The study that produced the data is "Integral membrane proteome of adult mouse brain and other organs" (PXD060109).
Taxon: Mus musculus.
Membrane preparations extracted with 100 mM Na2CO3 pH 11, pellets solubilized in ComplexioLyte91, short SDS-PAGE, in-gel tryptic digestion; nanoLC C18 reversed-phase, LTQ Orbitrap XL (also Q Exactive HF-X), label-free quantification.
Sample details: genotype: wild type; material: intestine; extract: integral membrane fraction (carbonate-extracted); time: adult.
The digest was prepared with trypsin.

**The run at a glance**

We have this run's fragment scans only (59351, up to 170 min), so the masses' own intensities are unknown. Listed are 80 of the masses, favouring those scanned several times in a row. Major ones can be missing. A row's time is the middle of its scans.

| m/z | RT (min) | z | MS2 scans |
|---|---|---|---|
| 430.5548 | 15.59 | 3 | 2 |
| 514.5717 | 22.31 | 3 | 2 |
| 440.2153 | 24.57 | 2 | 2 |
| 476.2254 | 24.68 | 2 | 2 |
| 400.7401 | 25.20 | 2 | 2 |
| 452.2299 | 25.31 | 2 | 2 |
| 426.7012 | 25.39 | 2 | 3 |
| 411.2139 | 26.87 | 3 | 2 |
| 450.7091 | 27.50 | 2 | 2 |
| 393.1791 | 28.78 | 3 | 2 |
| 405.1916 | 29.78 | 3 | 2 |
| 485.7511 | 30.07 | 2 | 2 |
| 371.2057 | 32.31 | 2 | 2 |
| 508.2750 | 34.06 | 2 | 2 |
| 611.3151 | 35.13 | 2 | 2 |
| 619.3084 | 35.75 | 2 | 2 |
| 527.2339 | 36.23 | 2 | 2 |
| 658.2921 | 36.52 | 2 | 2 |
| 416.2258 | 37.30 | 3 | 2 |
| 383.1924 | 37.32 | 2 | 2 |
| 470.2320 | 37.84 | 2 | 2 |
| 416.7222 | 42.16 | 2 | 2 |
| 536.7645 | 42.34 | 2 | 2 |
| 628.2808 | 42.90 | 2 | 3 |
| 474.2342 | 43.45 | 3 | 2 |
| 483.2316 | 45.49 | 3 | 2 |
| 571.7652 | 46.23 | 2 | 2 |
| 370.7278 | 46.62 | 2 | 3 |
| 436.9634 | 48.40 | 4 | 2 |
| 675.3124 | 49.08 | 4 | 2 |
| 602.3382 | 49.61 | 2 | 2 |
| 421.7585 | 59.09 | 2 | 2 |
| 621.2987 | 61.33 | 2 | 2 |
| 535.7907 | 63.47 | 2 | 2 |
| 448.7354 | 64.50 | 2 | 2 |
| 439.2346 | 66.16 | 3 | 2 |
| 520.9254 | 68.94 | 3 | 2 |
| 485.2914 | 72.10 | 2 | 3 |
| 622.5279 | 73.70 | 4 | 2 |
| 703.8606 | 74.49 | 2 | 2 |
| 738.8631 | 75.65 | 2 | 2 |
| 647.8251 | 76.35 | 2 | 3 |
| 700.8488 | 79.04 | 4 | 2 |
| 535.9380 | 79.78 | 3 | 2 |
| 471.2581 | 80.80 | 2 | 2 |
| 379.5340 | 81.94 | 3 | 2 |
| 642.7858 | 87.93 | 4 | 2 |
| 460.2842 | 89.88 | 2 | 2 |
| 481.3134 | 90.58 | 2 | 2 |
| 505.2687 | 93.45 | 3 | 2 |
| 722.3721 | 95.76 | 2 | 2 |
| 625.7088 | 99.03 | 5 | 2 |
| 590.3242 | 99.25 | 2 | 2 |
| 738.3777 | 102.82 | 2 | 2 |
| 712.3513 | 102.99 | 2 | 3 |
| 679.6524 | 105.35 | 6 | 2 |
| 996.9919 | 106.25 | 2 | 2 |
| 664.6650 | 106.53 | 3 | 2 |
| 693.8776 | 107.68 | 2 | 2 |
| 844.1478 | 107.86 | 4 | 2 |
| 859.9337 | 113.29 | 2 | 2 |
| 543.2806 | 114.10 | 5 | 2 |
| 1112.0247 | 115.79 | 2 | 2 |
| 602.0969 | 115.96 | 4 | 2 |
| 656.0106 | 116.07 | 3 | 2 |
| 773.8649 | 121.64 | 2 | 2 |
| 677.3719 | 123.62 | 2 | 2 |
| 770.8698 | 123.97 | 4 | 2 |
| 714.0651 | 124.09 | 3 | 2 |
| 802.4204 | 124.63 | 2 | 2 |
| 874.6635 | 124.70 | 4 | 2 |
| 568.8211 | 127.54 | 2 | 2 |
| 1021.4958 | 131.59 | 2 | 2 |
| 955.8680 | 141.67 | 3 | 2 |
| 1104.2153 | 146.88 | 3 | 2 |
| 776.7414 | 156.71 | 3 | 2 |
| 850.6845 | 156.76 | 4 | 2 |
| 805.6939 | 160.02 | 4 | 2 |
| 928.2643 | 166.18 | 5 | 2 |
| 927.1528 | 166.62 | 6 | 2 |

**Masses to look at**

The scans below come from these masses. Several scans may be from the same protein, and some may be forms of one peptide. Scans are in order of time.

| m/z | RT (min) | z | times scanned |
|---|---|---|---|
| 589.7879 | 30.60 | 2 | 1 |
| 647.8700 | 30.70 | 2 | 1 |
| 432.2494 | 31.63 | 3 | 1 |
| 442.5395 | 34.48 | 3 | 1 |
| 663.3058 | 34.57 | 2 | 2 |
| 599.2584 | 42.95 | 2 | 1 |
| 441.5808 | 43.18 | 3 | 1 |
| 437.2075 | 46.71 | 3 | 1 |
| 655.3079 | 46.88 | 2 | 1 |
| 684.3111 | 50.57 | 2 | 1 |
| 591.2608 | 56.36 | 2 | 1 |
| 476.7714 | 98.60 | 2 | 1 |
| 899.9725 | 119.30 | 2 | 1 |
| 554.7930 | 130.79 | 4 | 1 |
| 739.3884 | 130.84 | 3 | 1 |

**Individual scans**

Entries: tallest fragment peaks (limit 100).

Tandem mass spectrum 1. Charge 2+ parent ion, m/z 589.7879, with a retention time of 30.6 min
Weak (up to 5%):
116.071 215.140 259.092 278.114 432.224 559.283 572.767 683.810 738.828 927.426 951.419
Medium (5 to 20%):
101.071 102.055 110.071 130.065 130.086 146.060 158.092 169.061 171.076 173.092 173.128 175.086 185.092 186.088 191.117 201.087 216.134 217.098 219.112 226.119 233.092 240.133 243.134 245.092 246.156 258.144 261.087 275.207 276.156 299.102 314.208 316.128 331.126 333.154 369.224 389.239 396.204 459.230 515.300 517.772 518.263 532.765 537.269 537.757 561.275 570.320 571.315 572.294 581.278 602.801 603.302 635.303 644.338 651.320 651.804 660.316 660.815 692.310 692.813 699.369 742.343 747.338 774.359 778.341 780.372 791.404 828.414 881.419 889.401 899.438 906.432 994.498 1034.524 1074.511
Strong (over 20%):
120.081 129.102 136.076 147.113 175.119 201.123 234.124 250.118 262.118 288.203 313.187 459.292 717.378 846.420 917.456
Candidates:
1) NFAEEEPSKK | secure, 99%
Protein: Glutamyl aminopeptidase (Enpep, P16406)
Fragment assignments: a2 234.124 | y8 917.456 | y1-H2O 129.102 | imm(F) 120.081 | y4 459.292 | y7 846.420 | b2 262.118 | internal-PSK 313.187 | y1 147.113 | y6 717.378 | b3 333.154 | y1-NH3 130.086 | y7-H2O 828.414 | imm(E) 102.055 | precursor-NH3^2+ 581.278 | y9^2+ 532.765 | y5-H2O 570.320 | b3-NH3 316.128 | b2-NH3 245.092 | y8-H2O 899.438 | y2 275.207 | y8^2+ 459.230 | y6-H2O 699.369
Likely also present: GQLTEASSATSK [z=2] - b2 186.088 | b8 774.359 | y8 780.372 | y9 881.419 | y10 994.498

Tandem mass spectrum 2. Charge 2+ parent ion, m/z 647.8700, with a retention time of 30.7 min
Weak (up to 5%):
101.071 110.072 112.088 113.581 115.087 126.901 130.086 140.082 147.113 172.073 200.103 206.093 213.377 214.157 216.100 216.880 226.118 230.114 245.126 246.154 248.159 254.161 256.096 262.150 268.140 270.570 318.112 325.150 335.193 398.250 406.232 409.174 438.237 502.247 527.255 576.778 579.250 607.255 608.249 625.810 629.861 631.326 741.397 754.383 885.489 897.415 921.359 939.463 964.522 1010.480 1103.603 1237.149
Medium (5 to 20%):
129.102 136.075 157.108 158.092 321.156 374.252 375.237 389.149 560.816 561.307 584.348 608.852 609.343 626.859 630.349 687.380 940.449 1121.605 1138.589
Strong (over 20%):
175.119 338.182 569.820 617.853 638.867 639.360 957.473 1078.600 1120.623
Candidates:
1) RPSGEQVPIRR | probable, 95%
Protein: Glutamyl aminopeptidase (Enpep, P16406)
Fragment assignments: precursor-NH3^2+ 639.360 | y1 175.119 | y10^2+ 569.820 | precursor-H2O^2+ 638.867 | b10 1120.623 | b10^2+ 560.816 | y1-H2O 157.108 | y10-NH3^2+ 561.307 | y10-NH3 1121.605 | y1-NH3 158.092 | imm(R-NH3) 112.088 | b7 754.383 | b10-NH3 1103.603 | b5 527.255 | b2 254.161 | b9 964.522 | imm(Q) 101.071

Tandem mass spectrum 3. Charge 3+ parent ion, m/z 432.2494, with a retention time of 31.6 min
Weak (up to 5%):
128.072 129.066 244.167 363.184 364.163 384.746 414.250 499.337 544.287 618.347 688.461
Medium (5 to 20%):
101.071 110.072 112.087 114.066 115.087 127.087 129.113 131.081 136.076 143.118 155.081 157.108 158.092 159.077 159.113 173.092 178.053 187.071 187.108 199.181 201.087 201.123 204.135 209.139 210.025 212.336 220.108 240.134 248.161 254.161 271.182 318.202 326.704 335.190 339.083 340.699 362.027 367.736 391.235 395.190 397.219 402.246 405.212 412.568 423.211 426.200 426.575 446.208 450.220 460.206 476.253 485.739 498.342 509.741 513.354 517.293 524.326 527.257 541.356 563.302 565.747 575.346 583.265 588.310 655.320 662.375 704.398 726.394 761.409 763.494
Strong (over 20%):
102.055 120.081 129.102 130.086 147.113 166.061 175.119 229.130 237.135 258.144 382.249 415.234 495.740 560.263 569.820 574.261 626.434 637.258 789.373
Same neutral mass as scan 2, at another charge. The peaks in common include scan 2's b2, b5, y1 and y10^2+.
Candidates:
1) RPSGEQVPIRR | secure, 99%
Protein: Glutamyl aminopeptidase (Enpep, P16406)
Fragment assignments: y1 175.119 | y10^2+ 569.820 | b2-NH3 237.135 | imm(E) 102.055 | b5 527.257 | imm(R-NH3) 112.087 | y4 541.356 | y4-NH3 524.326 | b6 655.320 | precursor-NH3^3+ 426.575 | y1-H2O 157.108 | y1-NH3 158.092 | y4^2+ 271.182 | imm(Q) 101.071 | a1 129.113 | b2 254.161 | y6^2+ 384.746

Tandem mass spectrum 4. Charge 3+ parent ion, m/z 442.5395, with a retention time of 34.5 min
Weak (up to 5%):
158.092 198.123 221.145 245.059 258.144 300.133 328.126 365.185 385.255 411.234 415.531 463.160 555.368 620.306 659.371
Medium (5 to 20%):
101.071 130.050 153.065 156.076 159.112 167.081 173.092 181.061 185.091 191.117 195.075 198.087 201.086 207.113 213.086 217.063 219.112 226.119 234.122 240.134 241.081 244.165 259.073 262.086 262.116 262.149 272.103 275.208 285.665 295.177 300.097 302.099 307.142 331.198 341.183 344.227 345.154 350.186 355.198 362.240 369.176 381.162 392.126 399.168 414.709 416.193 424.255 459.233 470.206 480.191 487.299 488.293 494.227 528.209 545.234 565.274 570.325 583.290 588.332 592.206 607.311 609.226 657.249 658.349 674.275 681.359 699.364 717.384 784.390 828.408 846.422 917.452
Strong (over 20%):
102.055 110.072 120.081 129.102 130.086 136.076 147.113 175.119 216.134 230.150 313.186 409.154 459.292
Relative to scan 1, this peptide measures about 147.04 Da heavier. Shared peaks include that scan's y1, y2, y4, y6, y7, y8 and y8^2+. Moved by the same mass: that scan's b2 to 409.154 (b3 here), b3 to 480.191 (b4 here).
Candidates:
1) M(ox)NFAEEEPSKK | secure, 99%
Protein: Glutamyl aminopeptidase (Enpep, P16406)
Fragment assignments: imm(E) 102.055 | y1-H2O 129.102 | y4 459.292 | imm(F) 120.081 | y4^2+ 230.150 | y1 147.113 | b3 409.154 | internal-PSK 313.186 | y1-NH3 130.086 | y5-H2O^2+ 285.665 | b2 262.086 | y3 362.240 | y6 717.384 | y7-H2O^2+ 414.709 | y5-H2O 570.325 | y2 275.208 | b4 480.191 | y7 846.422 | y5 588.332 | b6-CH4SO 674.275 | b5-CH4SO 545.234 | b3-CH4SO 345.154 | y7-H2O 828.408 | b4-CH4SO 416.193 | internal-PSK-H2O 295.177 | y6-H2O^2+ 350.186 | b2-CH4SO 198.087 | b3-NH3 392.126 | y3-H2O 344.227 | b5-NH3 592.206 | a3 381.162 | y6-H2O 699.364 | y8^2+ 459.233 | y8 917.452 | b4-NH3 463.160 | y4-H2O^2+ 221.145 | b2-NH3 245.059

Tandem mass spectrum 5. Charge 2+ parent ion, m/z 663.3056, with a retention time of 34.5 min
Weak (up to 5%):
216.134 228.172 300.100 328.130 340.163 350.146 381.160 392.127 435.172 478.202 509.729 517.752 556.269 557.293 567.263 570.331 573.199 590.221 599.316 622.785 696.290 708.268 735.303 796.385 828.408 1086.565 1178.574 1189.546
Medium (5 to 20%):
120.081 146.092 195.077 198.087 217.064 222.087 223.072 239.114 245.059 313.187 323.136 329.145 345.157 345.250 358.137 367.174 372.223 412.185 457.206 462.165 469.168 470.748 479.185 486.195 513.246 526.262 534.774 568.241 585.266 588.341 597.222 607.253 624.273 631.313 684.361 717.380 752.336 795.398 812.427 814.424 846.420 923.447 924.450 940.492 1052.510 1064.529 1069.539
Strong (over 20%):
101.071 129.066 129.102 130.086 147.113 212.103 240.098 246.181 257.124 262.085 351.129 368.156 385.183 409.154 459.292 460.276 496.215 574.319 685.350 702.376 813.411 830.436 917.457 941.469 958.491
Same neutral mass as scan 4, at another charge and at about the same time. Recurring here: that scan's b2, b3, y1, y4, y5, y6, y7 and y8.
Candidates:
1) M(ox)NFAEEEPSKK | secure, 99%
Protein: Glutamyl aminopeptidase (Enpep, P16406)
Fragment assignments: y1 147.113 | y1-H2O 129.102 | y1-NH3 130.086 | y4 459.292 | y8 917.457 | b2 262.085 | b3 409.154 | y7 846.420 | y9 1064.529 | y6 717.380 | b3-CH4SO 345.157 | imm(F) 120.081 | b2-CH4SO 198.087 | b2-NH3 245.059 | y5 588.341 | b3-NH3 392.127 | y7-H2O 828.408 | y10 1178.574 | a3 381.160

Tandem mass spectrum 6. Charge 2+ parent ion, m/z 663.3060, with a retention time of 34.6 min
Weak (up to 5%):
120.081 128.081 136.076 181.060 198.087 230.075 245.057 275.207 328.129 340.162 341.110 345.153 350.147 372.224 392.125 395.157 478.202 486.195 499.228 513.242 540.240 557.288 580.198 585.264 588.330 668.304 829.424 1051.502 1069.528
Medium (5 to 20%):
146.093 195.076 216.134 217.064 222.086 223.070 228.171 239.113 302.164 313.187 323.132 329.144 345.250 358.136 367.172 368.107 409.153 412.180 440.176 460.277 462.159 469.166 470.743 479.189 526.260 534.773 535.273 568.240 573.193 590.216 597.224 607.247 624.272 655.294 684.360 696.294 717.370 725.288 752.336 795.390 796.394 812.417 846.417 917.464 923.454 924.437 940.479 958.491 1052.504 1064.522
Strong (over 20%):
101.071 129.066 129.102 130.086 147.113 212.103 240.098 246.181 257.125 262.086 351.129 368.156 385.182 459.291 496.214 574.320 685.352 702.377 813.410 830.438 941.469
Same neutral mass as scan 4, at another charge and at about the same time. Recurring here: that scan's b3, y1, y2, y4, y5, y6, y7 and y8.
Candidates:
1) M(ox)NFAEEEPSKK | secure, 99%
Protein: Glutamyl aminopeptidase (Enpep, P16406)
Fragment assignments: y1 147.113 | y1-H2O 129.102 | y1-NH3 130.086 | y4 459.291 | b2 262.086 | y8 917.464 | b3 409.153 | y9 1064.522 | y7 846.417 | y6 717.370 | b2-CH4SO 198.087 | b3-NH3 392.125 | imm(F) 120.081 | b3-CH4SO 345.153 | y5 588.330 | b2-NH3 245.057 | y2 275.207

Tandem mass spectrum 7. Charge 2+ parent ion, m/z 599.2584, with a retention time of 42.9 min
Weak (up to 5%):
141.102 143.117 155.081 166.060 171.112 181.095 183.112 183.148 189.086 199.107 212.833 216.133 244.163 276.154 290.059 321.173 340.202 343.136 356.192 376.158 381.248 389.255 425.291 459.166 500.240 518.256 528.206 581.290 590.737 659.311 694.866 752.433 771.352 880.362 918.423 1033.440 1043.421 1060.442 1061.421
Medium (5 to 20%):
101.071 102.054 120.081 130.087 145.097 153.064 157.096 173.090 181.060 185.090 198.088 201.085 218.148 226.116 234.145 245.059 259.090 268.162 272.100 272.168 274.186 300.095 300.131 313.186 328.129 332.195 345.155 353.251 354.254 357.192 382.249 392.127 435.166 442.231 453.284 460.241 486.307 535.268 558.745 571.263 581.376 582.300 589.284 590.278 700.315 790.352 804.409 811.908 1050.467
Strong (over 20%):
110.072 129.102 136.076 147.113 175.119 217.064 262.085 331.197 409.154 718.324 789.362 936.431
Compared with scan 5, this peptide measures about 128.09 Da lighter. Recurring here: that scan's b2, b3 and y1. Shifted by that mass: that scan's y4 to 331.197 (y3 here), y5 to 460.241 (y4 here), y6 to 589.284 (y5 here), y7 to 718.324 (y6 here), y8 to 789.362 (y7 here).
Candidates:
1) M(ox)NFAEEEPSK | secure, 99%
Protein: Glutamyl aminopeptidase (Enpep, P16406)
Fragment assignments: y3 331.197 | y7 789.362 | b2 262.085 | y1-H2O 129.102 | y1 147.113 | y8 936.431 | y6 718.324 | b3 409.154 | imm(F) 120.081 | y4-H2O 442.231 | b2-NH3 245.059 | y5 589.284 | y2 234.145 | y1-NH3 130.087 | y4 460.241 | b2-CH4SO 198.088 | y6-H2O 700.315 | y9 1050.467 | y3-H2O 313.186 | b3-CH4SO 345.155 | b3-NH3 392.127 | internal-PS 185.090 | imm(E) 102.054 | internal-PS-CO 157.096 | y9-NH3 1033.440 | y7-H2O 771.352 | y2-H2O 216.133 | y8-H2O 918.423

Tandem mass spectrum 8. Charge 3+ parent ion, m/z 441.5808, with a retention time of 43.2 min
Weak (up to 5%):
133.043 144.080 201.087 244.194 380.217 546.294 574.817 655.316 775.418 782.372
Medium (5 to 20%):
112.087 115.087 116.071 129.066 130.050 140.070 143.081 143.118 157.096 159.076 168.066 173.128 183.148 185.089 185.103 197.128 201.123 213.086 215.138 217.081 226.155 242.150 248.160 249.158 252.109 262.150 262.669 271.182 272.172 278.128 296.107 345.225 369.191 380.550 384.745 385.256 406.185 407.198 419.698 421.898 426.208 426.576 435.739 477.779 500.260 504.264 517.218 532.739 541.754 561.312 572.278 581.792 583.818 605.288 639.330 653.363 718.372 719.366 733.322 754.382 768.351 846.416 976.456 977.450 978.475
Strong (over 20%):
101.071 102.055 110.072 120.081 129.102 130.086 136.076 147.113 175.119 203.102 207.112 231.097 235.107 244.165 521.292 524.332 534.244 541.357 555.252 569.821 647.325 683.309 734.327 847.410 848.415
Relative to scan 3, this peptide measures about 27.99 Da heavier. The peaks in common include that scan's y1, y4, y4^2+, y6^2+ and y10^2+. Shifted by that mass: scan 3's b5 to 555.252, b6 to 683.309.
Candidates:
1) (fo)-RPSGEQVPIRR | favoured, 80%
2) another sequence or form | outside chance, 20%
Protein: Glutamyl aminopeptidase (Enpep, P16406), if the peptide is right
Fragment assignments: y1 175.119 | y10^2+ 569.821 | b6 683.309 | y4 541.357 | b5 555.252 | y4-NH3 524.332 | y9^2+ 521.292 | imm(Q) 101.071 | imm(E) 102.055 | y4^2+ 271.182 | b1 185.103 | b4 426.208 | imm(R-NH3) 112.087 | y6^2+ 384.745 | y4-NH3^2+ 262.669 | a7 754.382 | y8^2+ 477.779 | y10-NH3^2+ 561.312 | b3 369.191 | b5^2+ 278.128 | y10^3+ isotope 380.550 | b10^2+ 574.817 | y10^3+ 380.217 | a6 655.316 | b7 782.372

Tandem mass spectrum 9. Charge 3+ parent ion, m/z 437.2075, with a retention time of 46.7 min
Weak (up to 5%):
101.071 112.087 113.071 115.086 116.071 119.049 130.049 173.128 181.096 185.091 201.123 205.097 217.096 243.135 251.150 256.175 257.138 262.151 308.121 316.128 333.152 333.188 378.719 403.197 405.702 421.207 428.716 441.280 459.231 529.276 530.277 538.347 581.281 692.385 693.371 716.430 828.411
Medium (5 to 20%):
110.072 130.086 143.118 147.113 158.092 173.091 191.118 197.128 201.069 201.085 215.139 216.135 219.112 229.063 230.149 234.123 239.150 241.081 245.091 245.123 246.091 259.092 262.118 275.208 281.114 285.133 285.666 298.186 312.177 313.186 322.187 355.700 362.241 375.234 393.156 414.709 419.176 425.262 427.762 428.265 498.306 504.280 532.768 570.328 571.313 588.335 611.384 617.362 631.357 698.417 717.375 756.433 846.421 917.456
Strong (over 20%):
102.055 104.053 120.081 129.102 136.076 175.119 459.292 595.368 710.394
Compared with scan 5, this peptide measures about 16.00 Da lighter. The peaks in common include scan 5's y1, y4, y5, y6, y7 and y8. Moved by the same mass: scan 5's b2 to 246.091, b3 to 393.156.
Candidates:
1) MNFAEEEPSKK | secure, 99%
Protein: Glutamyl aminopeptidase (Enpep, P16406)
Fragment assignments: imm(F) 120.081 | imm(M) 104.053 | y4 459.292 | y1-H2O 129.102 | imm(E) 102.055 | y8 917.456 | y1 147.113 | y7 846.421 | b2 246.091 | internal-PSK 313.186 | y6 717.375 | y1-NH3 130.086 | y4^2+ 230.149 | b3 393.156 | y3 362.241 | y7-H2O^2+ 414.709 | y5 588.335 | y2 275.208 | y5-NH3 571.313 | y5-H2O 570.328 | b2-NH3 229.063 | y5-H2O^2+ 285.666 | y9^2+ 532.768 | y7-H2O 828.411 | y4-H2O 441.280 | y8^2+ 459.231 | y10-NH3^2+ 581.281

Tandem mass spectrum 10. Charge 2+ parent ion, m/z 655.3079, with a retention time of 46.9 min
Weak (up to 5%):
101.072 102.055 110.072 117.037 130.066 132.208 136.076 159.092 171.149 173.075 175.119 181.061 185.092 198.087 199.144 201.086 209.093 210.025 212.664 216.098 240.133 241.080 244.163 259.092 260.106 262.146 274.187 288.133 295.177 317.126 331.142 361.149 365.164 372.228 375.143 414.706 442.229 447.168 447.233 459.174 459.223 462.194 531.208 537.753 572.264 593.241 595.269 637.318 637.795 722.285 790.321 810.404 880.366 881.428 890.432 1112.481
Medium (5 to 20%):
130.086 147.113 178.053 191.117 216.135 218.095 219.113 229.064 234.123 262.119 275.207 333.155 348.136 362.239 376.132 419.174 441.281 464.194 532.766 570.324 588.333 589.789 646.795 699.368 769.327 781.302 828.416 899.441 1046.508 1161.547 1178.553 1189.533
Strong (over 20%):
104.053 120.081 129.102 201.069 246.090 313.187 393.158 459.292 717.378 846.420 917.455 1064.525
Same neutral mass as scan 9, at another charge and at about the same time. The peaks in common include scan 9's y2, y3, y4, y5, y6, y7, y8 and y9^2+.
Candidates:
1) MNFAEEEPSKK | secure, 99%
Protein: Glutamyl aminopeptidase (Enpep, P16406)
Fragment assignments: b2 246.090 | y8 917.455 | y4 459.292 | imm(M) 104.053 | y9 1064.525 | y7 846.420 | internal-PSK 313.187 | y6 717.378 | b3 393.158 | y1-H2O 129.102 | imm(F) 120.081 | b2-NH3 229.064 | internal-NF-CO 234.123 | y9^2+ 532.766 | y5 588.333 | internal-NF 262.119 | y1 147.113 | y7-H2O 828.416 | internal-SK 216.135 | y10^2+ 589.789 | y5-H2O 570.324 | precursor-NH3^2+ 646.795 | internal-FA-CO 191.117 | b4 464.194 | y2 275.207 | b3-NH3 376.132 | internal-FA 219.113 | y6-H2O 699.368 | y9-H2O 1046.508 | y8-H2O 899.441 | a2 218.095 | internal-NFA 333.155 | y3 362.239 | y1-NH3 130.086 | y10-NH3 1161.547 | y4-H2O 441.281 | internal-PS 185.092 | internal-EE 259.092 | y7-H2O^2+ 414.706 | internal-EPSK 442.229 | b4-NH3 447.168 | imm(E) 102.055 | internal-NFAE 462.194 | internal-AEEE 459.174 | internal-EE-H2O 241.080 | internal-AE 201.086 | a3 365.164 | b5 593.241 | b6 722.285 | internal-PSK-H2O 295.177

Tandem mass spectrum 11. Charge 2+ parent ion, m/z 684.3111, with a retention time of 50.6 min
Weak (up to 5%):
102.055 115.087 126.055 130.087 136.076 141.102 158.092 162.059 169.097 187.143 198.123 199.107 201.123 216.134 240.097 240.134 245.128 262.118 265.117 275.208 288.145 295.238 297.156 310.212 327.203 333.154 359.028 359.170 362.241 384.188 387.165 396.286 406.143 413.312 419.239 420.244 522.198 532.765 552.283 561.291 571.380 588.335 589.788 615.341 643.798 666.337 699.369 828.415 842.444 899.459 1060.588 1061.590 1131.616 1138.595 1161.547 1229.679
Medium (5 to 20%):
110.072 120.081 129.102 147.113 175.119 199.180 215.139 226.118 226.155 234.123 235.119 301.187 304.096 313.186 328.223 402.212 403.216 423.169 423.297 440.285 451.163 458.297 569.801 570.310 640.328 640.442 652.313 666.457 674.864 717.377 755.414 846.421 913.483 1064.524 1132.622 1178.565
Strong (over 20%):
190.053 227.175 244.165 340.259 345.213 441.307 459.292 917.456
Against scan 6, the neutral mass is about 42.01 Da heavier. Recurring here: scan 6's y1, y2, y4, y5, y6, y7, y8 and y9. Shifted by that mass: scan 6's b2 to 304.096, b3 to 451.163.
Candidates:
1) (ac)-M(ox)NFAEEEPSKK | secure, 99%
Protein: Glutamyl aminopeptidase (Enpep, P16406)
Fragment assignments: y3-NH3 345.213 | b1 190.053 | y8 917.456 | y4 459.292 | b2 304.096 | y1-H2O 129.102 | y7 846.421 | y1 147.113 | y10 1178.565 | b3 451.163 | internal-PSK 313.186 | y9 1064.524 | y6 717.377 | precursor-CH4SO^2+ 652.313 | a3 423.169 | imm(F) 120.081 | y1-NH3 130.087 | y5 588.335 | b2-CH4SO 240.097 | y7-H2O 828.415 | y10-NH3 1161.547 | internal-NFA 333.154 | a1 162.059 | y10^2+ 589.788 | b4 522.198 | b3-CH4SO 387.165 | y2 275.208 | y9^2+ 532.765 | y3 362.241 | imm(E) 102.055 | y6-H2O 699.369

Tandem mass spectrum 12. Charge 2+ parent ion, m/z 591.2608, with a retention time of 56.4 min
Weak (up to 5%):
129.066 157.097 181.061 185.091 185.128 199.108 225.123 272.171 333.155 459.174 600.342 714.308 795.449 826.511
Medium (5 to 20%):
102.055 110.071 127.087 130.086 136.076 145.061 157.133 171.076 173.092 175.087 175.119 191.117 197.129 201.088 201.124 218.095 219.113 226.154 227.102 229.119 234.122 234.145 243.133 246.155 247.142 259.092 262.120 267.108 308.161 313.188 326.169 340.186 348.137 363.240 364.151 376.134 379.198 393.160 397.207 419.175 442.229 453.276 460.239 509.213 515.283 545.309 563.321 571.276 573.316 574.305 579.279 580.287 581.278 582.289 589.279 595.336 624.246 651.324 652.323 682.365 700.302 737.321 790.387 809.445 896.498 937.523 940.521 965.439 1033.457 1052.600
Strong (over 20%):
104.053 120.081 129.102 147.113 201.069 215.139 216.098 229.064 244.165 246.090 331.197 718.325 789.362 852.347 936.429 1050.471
Against scan 7, the neutral mass is about 16.00 Da lighter. The peaks in common include scan 7's y2, y3, y4, y5, y6, y7, y8 and y9. Shifted by that mass: scan 7's b2 to 246.090, b3 to 393.160.
Candidates:
1) MNFAEEEPSK | secure, 99%
Protein: Glutamyl aminopeptidase (Enpep, P16406)
Fragment assignments: y3 331.197 | b2 246.090 | imm(M) 104.053 | y7 789.362 | y8 936.429 | y1-H2O 129.102 | y6 718.325 | imm(F) 120.081 | y1 147.113 | b2-NH3 229.064 | y9 1050.471 | y5 589.279 | y4-H2O 442.229 | b3 393.160 | y4 460.239 | y2 234.145 | internal-NF-CO 234.122 | internal-AE-CO 173.092 | y1-NH3 130.086 | a2 218.095 | internal-EP 227.102 | y3-H2O 313.188 | b3-NH3 376.134 | internal-FA 219.113 | imm(E) 102.055 | internal-EE 259.092 | internal-NF 262.120 | y5-H2O 571.276 | internal-AE 201.088 | internal-FA-CO 191.117 | internal-PS 185.091 | internal-PS-CO 157.097 | internal-AEEE 459.174 | internal-NFA 333.155 | internal-EP-CO 199.108

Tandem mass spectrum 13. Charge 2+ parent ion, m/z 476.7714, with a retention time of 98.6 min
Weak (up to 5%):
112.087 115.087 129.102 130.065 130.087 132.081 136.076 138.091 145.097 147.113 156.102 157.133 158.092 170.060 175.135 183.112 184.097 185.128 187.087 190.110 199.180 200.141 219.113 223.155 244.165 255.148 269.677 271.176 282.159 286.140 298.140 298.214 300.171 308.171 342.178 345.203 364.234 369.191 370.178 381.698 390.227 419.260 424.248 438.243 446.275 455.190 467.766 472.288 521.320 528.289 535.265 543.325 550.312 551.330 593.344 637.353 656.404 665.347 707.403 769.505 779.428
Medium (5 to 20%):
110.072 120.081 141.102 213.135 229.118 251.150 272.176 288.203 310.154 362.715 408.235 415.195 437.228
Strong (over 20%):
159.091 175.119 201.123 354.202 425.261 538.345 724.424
Candidates:
1) DLWLHIR | secure, 99%
Protein: Glutamyl aminopeptidase (Enpep, P16406)
Fragment assignments: imm(W) 159.091 | a2 201.123 | y4 538.345 | y5 724.424 | y3 425.261 | y5-NH3^2+ 354.202 | y1 175.119 | y5^2+ 362.715 | y2 288.203 | internal-LW-CO 272.176 | b2 229.118 | imm(H) 110.072 | internal-LH 251.150 | b3 415.195 | y3-NH3 408.235 | internal-WLH 437.228 | y5-NH3 707.403 | y4^2+ 269.677 | internal-LW 300.171 | y4-NH3 521.320 | y6^2+ 419.260 | internal-LH-CO 223.155 | internal-LHI 364.234 | y2-NH3 271.176 | y1-NH3 158.092 | imm(R-NH3) 112.087 | precursor-H2O^2+ 467.766 | internal-LWLH 550.312
Likely also present: LAILALPSR [z=2] - b2 185.128 | b3 298.214 | y4 472.288 | y5 543.325 | y6 656.404

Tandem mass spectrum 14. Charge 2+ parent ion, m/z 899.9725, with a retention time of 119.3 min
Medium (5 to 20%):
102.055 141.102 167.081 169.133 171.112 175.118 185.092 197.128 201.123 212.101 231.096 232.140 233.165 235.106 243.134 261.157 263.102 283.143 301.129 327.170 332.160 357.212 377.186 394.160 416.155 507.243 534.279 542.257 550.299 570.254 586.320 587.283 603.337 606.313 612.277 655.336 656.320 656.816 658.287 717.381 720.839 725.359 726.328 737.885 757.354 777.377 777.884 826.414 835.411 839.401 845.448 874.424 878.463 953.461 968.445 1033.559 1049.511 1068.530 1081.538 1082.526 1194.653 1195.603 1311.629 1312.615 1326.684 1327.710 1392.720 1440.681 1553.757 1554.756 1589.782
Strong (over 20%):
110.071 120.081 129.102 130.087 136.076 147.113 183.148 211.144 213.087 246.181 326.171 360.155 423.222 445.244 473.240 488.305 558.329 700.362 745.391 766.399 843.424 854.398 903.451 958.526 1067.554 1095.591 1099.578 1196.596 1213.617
Candidates:
1) LPDFINPVHYDLEVK | secure, 99%
Protein: Glutamyl aminopeptidase (Enpep, P16406)
Fragment assignments: y9 1099.578 | internal-PDF 360.155 | a4 445.244 | b4 473.240 | internal-PD 213.087 | y2 246.181 | y1 147.113 | imm(F) 120.081 | y1-H2O 129.102 | b3 326.171 | y10 1213.617 | y7 903.451 | imm(Y) 136.076 | a5 558.329 | y6 766.399 | imm(H) 110.071 | y1-NH3 130.087 | a2 183.148 | y14^2+ 843.424 | b6 700.362 | b2 211.144 | y4 488.305 | b10 1196.596 | internal-PVHYD 612.277 | y11 1326.684 | b5 586.320 | b11^2+ isotope 656.816 | y3-H2O 357.212 | internal-PDFIN 587.283 | internal-LE 243.134 | b13^2+ isotope 777.884 | y5 603.337 | b8-H2O 878.463 | internal-FI-CO 233.165 | b11 1311.629 | internal-HYD 416.155 | internal-DF-CO 235.106 | internal-PVHYDL 725.359 | b11^2+ 656.320 | y10-H2O 1195.603 | internal-PD-CO 185.092 | b13^2+ 777.377 | internal-PV-CO 169.133 | b9 1033.559 | internal-DF 263.102 | imm(E) 102.055 | internal-PV 197.128 | internal-NP 212.101 | y9^2+ 550.299 | b13 1553.757 | internal-HY 301.129 | internal-FI 261.157 | y11-NH3^2+ 655.336

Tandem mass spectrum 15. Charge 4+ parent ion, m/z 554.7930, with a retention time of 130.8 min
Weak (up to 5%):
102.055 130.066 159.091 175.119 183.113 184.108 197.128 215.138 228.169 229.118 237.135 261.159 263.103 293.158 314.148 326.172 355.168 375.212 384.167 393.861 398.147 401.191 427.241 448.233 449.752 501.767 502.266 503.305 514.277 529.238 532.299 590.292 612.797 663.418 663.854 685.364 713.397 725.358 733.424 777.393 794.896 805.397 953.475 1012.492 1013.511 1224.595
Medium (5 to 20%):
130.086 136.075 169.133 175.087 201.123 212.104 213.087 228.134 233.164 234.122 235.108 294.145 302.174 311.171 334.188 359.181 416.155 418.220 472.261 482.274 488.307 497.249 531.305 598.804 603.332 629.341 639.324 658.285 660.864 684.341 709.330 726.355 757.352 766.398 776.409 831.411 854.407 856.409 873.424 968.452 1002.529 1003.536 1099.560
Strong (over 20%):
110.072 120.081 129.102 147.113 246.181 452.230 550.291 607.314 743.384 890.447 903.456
Against scan 14, the neutral mass is about 417.21 Da heavier. Recurring here: that scan's y1, y2, y4, y5, y6, y7, y9 and y9^2+. Moved by the same mass: scan 14's b3 to 743.384 (b6 here), b4 to 890.447 (b7 here), b5 to 1003.536 (b8 here).
Candidates:
1) NFRLPDFINPVHYDLEVK | secure, 99%
Protein: Glutamyl aminopeptidase (Enpep, P16406)
Fragment assignments: imm(F) 120.081 | b6 743.384 | y7 903.456 | y9^2+ 550.291 | y7^2+ 452.230 | y2 246.181 | y1 147.113 | y1-H2O 129.102 | b7 890.447 | imm(H) 110.072 | y10^2+ 607.314 | y6 766.398 | y1-NH3 130.086 | b6-NH3 726.355 | y9 1099.560 | internal-DL-CO 201.123 | b3 418.220 | internal-PD 213.087 | a2 234.122 | b14-NH3^2+ 856.409 | internal-PV-CO 169.133 | imm(Y) 136.075 | b4 531.305 | y4 488.307 | internal-FI-CO 233.164 | b8 1003.536 | b7-NH3 873.424 | b10-H2O^2+ 598.804 | internal-PVHY 497.249 | y5 603.332 | y8 1002.529 | internal-IN 228.134 | internal-NPV 311.171 | internal-HYD 416.155 | y5^2+ 302.174 | internal-DF-CO 235.108 | internal-PVH 334.188 | internal-NP 212.104 | internal-RLPD 482.274 | internal-FI 261.159 | internal-DL 229.118 | imm(E) 102.055 | y2-H2O 228.169 | b4-NH3 514.277 | b3-NH3 401.191 | internal-PVHYDL 725.358 | internal-PV 197.128 | b8^2+ 502.266 | y13^2+ 794.896 | y8^2+ 501.767 | internal-NPVH 448.233 | a4 503.305 | internal-VH 237.135 | internal-DF 263.103 | internal-LPD 326.172 | y11^2+ 663.854 | internal-HYDL 529.238 | internal-NP-CO 184.108

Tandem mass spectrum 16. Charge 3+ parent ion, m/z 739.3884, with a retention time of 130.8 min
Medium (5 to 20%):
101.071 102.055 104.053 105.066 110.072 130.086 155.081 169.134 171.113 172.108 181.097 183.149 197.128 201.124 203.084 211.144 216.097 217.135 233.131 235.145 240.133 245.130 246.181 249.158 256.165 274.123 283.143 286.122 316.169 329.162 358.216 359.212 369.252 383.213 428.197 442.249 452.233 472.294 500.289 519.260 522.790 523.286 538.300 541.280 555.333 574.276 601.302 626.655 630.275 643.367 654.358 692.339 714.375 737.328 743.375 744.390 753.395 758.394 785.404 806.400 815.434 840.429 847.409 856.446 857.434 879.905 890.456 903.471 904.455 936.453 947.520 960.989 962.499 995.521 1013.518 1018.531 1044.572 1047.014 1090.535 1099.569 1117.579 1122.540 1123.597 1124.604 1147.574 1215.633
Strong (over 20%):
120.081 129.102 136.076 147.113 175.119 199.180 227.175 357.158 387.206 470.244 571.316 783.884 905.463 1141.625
Same neutral mass as scan 15, at another charge and at about the same time. The peaks in common include that scan's b6, b7, y1, y2, y7, y7^2+ and y9.
Candidates:
1) NFRLPDFINPVHYDLEVK | probable, 90%
Protein: Glutamyl aminopeptidase (Enpep, P16406)
Fragment assignments: imm(Y) 136.076 | imm(F) 120.081 | y1-H2O 129.102 | y1 147.113 | imm(H) 110.072 | b6 743.375 | b7 890.456 | y1-NH3 130.086 | b9 1117.579 | imm(E) 102.055 | y9-H2O^2+ 541.280 | y2 246.181 | y9 1099.569 | y7 903.471 | y7^2+ 452.233

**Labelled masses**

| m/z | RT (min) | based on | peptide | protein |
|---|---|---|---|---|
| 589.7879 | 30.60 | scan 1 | NFAEEEPSKK | Enpep |
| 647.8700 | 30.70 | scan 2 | RPSGEQVPIRR | Enpep |
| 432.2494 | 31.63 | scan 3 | RPSGEQVPIRR | Enpep |
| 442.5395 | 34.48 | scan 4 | M(ox)NFAEEEPSKK | Enpep |
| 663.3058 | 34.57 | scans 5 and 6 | M(ox)NFAEEEPSKK | Enpep |
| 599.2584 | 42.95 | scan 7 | M(ox)NFAEEEPSK | Enpep |
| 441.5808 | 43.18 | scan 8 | (fo)-RPSGEQVPIRR (uncertain) | Enpep, if the peptide is right |
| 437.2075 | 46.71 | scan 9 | MNFAEEEPSKK | Enpep |
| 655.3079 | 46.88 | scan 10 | MNFAEEEPSKK | Enpep |
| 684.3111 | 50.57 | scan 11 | (ac)-M(ox)NFAEEEPSKK | Enpep |
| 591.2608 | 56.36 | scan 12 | MNFAEEEPSK | Enpep |
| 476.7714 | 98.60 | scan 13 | DLWLHIR | Enpep |
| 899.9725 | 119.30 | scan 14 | LPDFINPVHYDLEVK | Enpep |
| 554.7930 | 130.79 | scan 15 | NFRLPDFINPVHYDLEVK | Enpep |
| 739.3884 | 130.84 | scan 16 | NFRLPDFINPVHYDLEVK | Enpep |

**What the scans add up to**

- Scans 1, 2, 3, 4, 5, 6, 7, 9, 10, 11, 12, 13, 14, 15 and 16: 7 peptides of Glutamyl aminopeptidase (Enpep, P16406). These scans cover residues 1-11, 82-99, 123-129 and 141-151 of its 945 residues. Scan 8 may belong here too.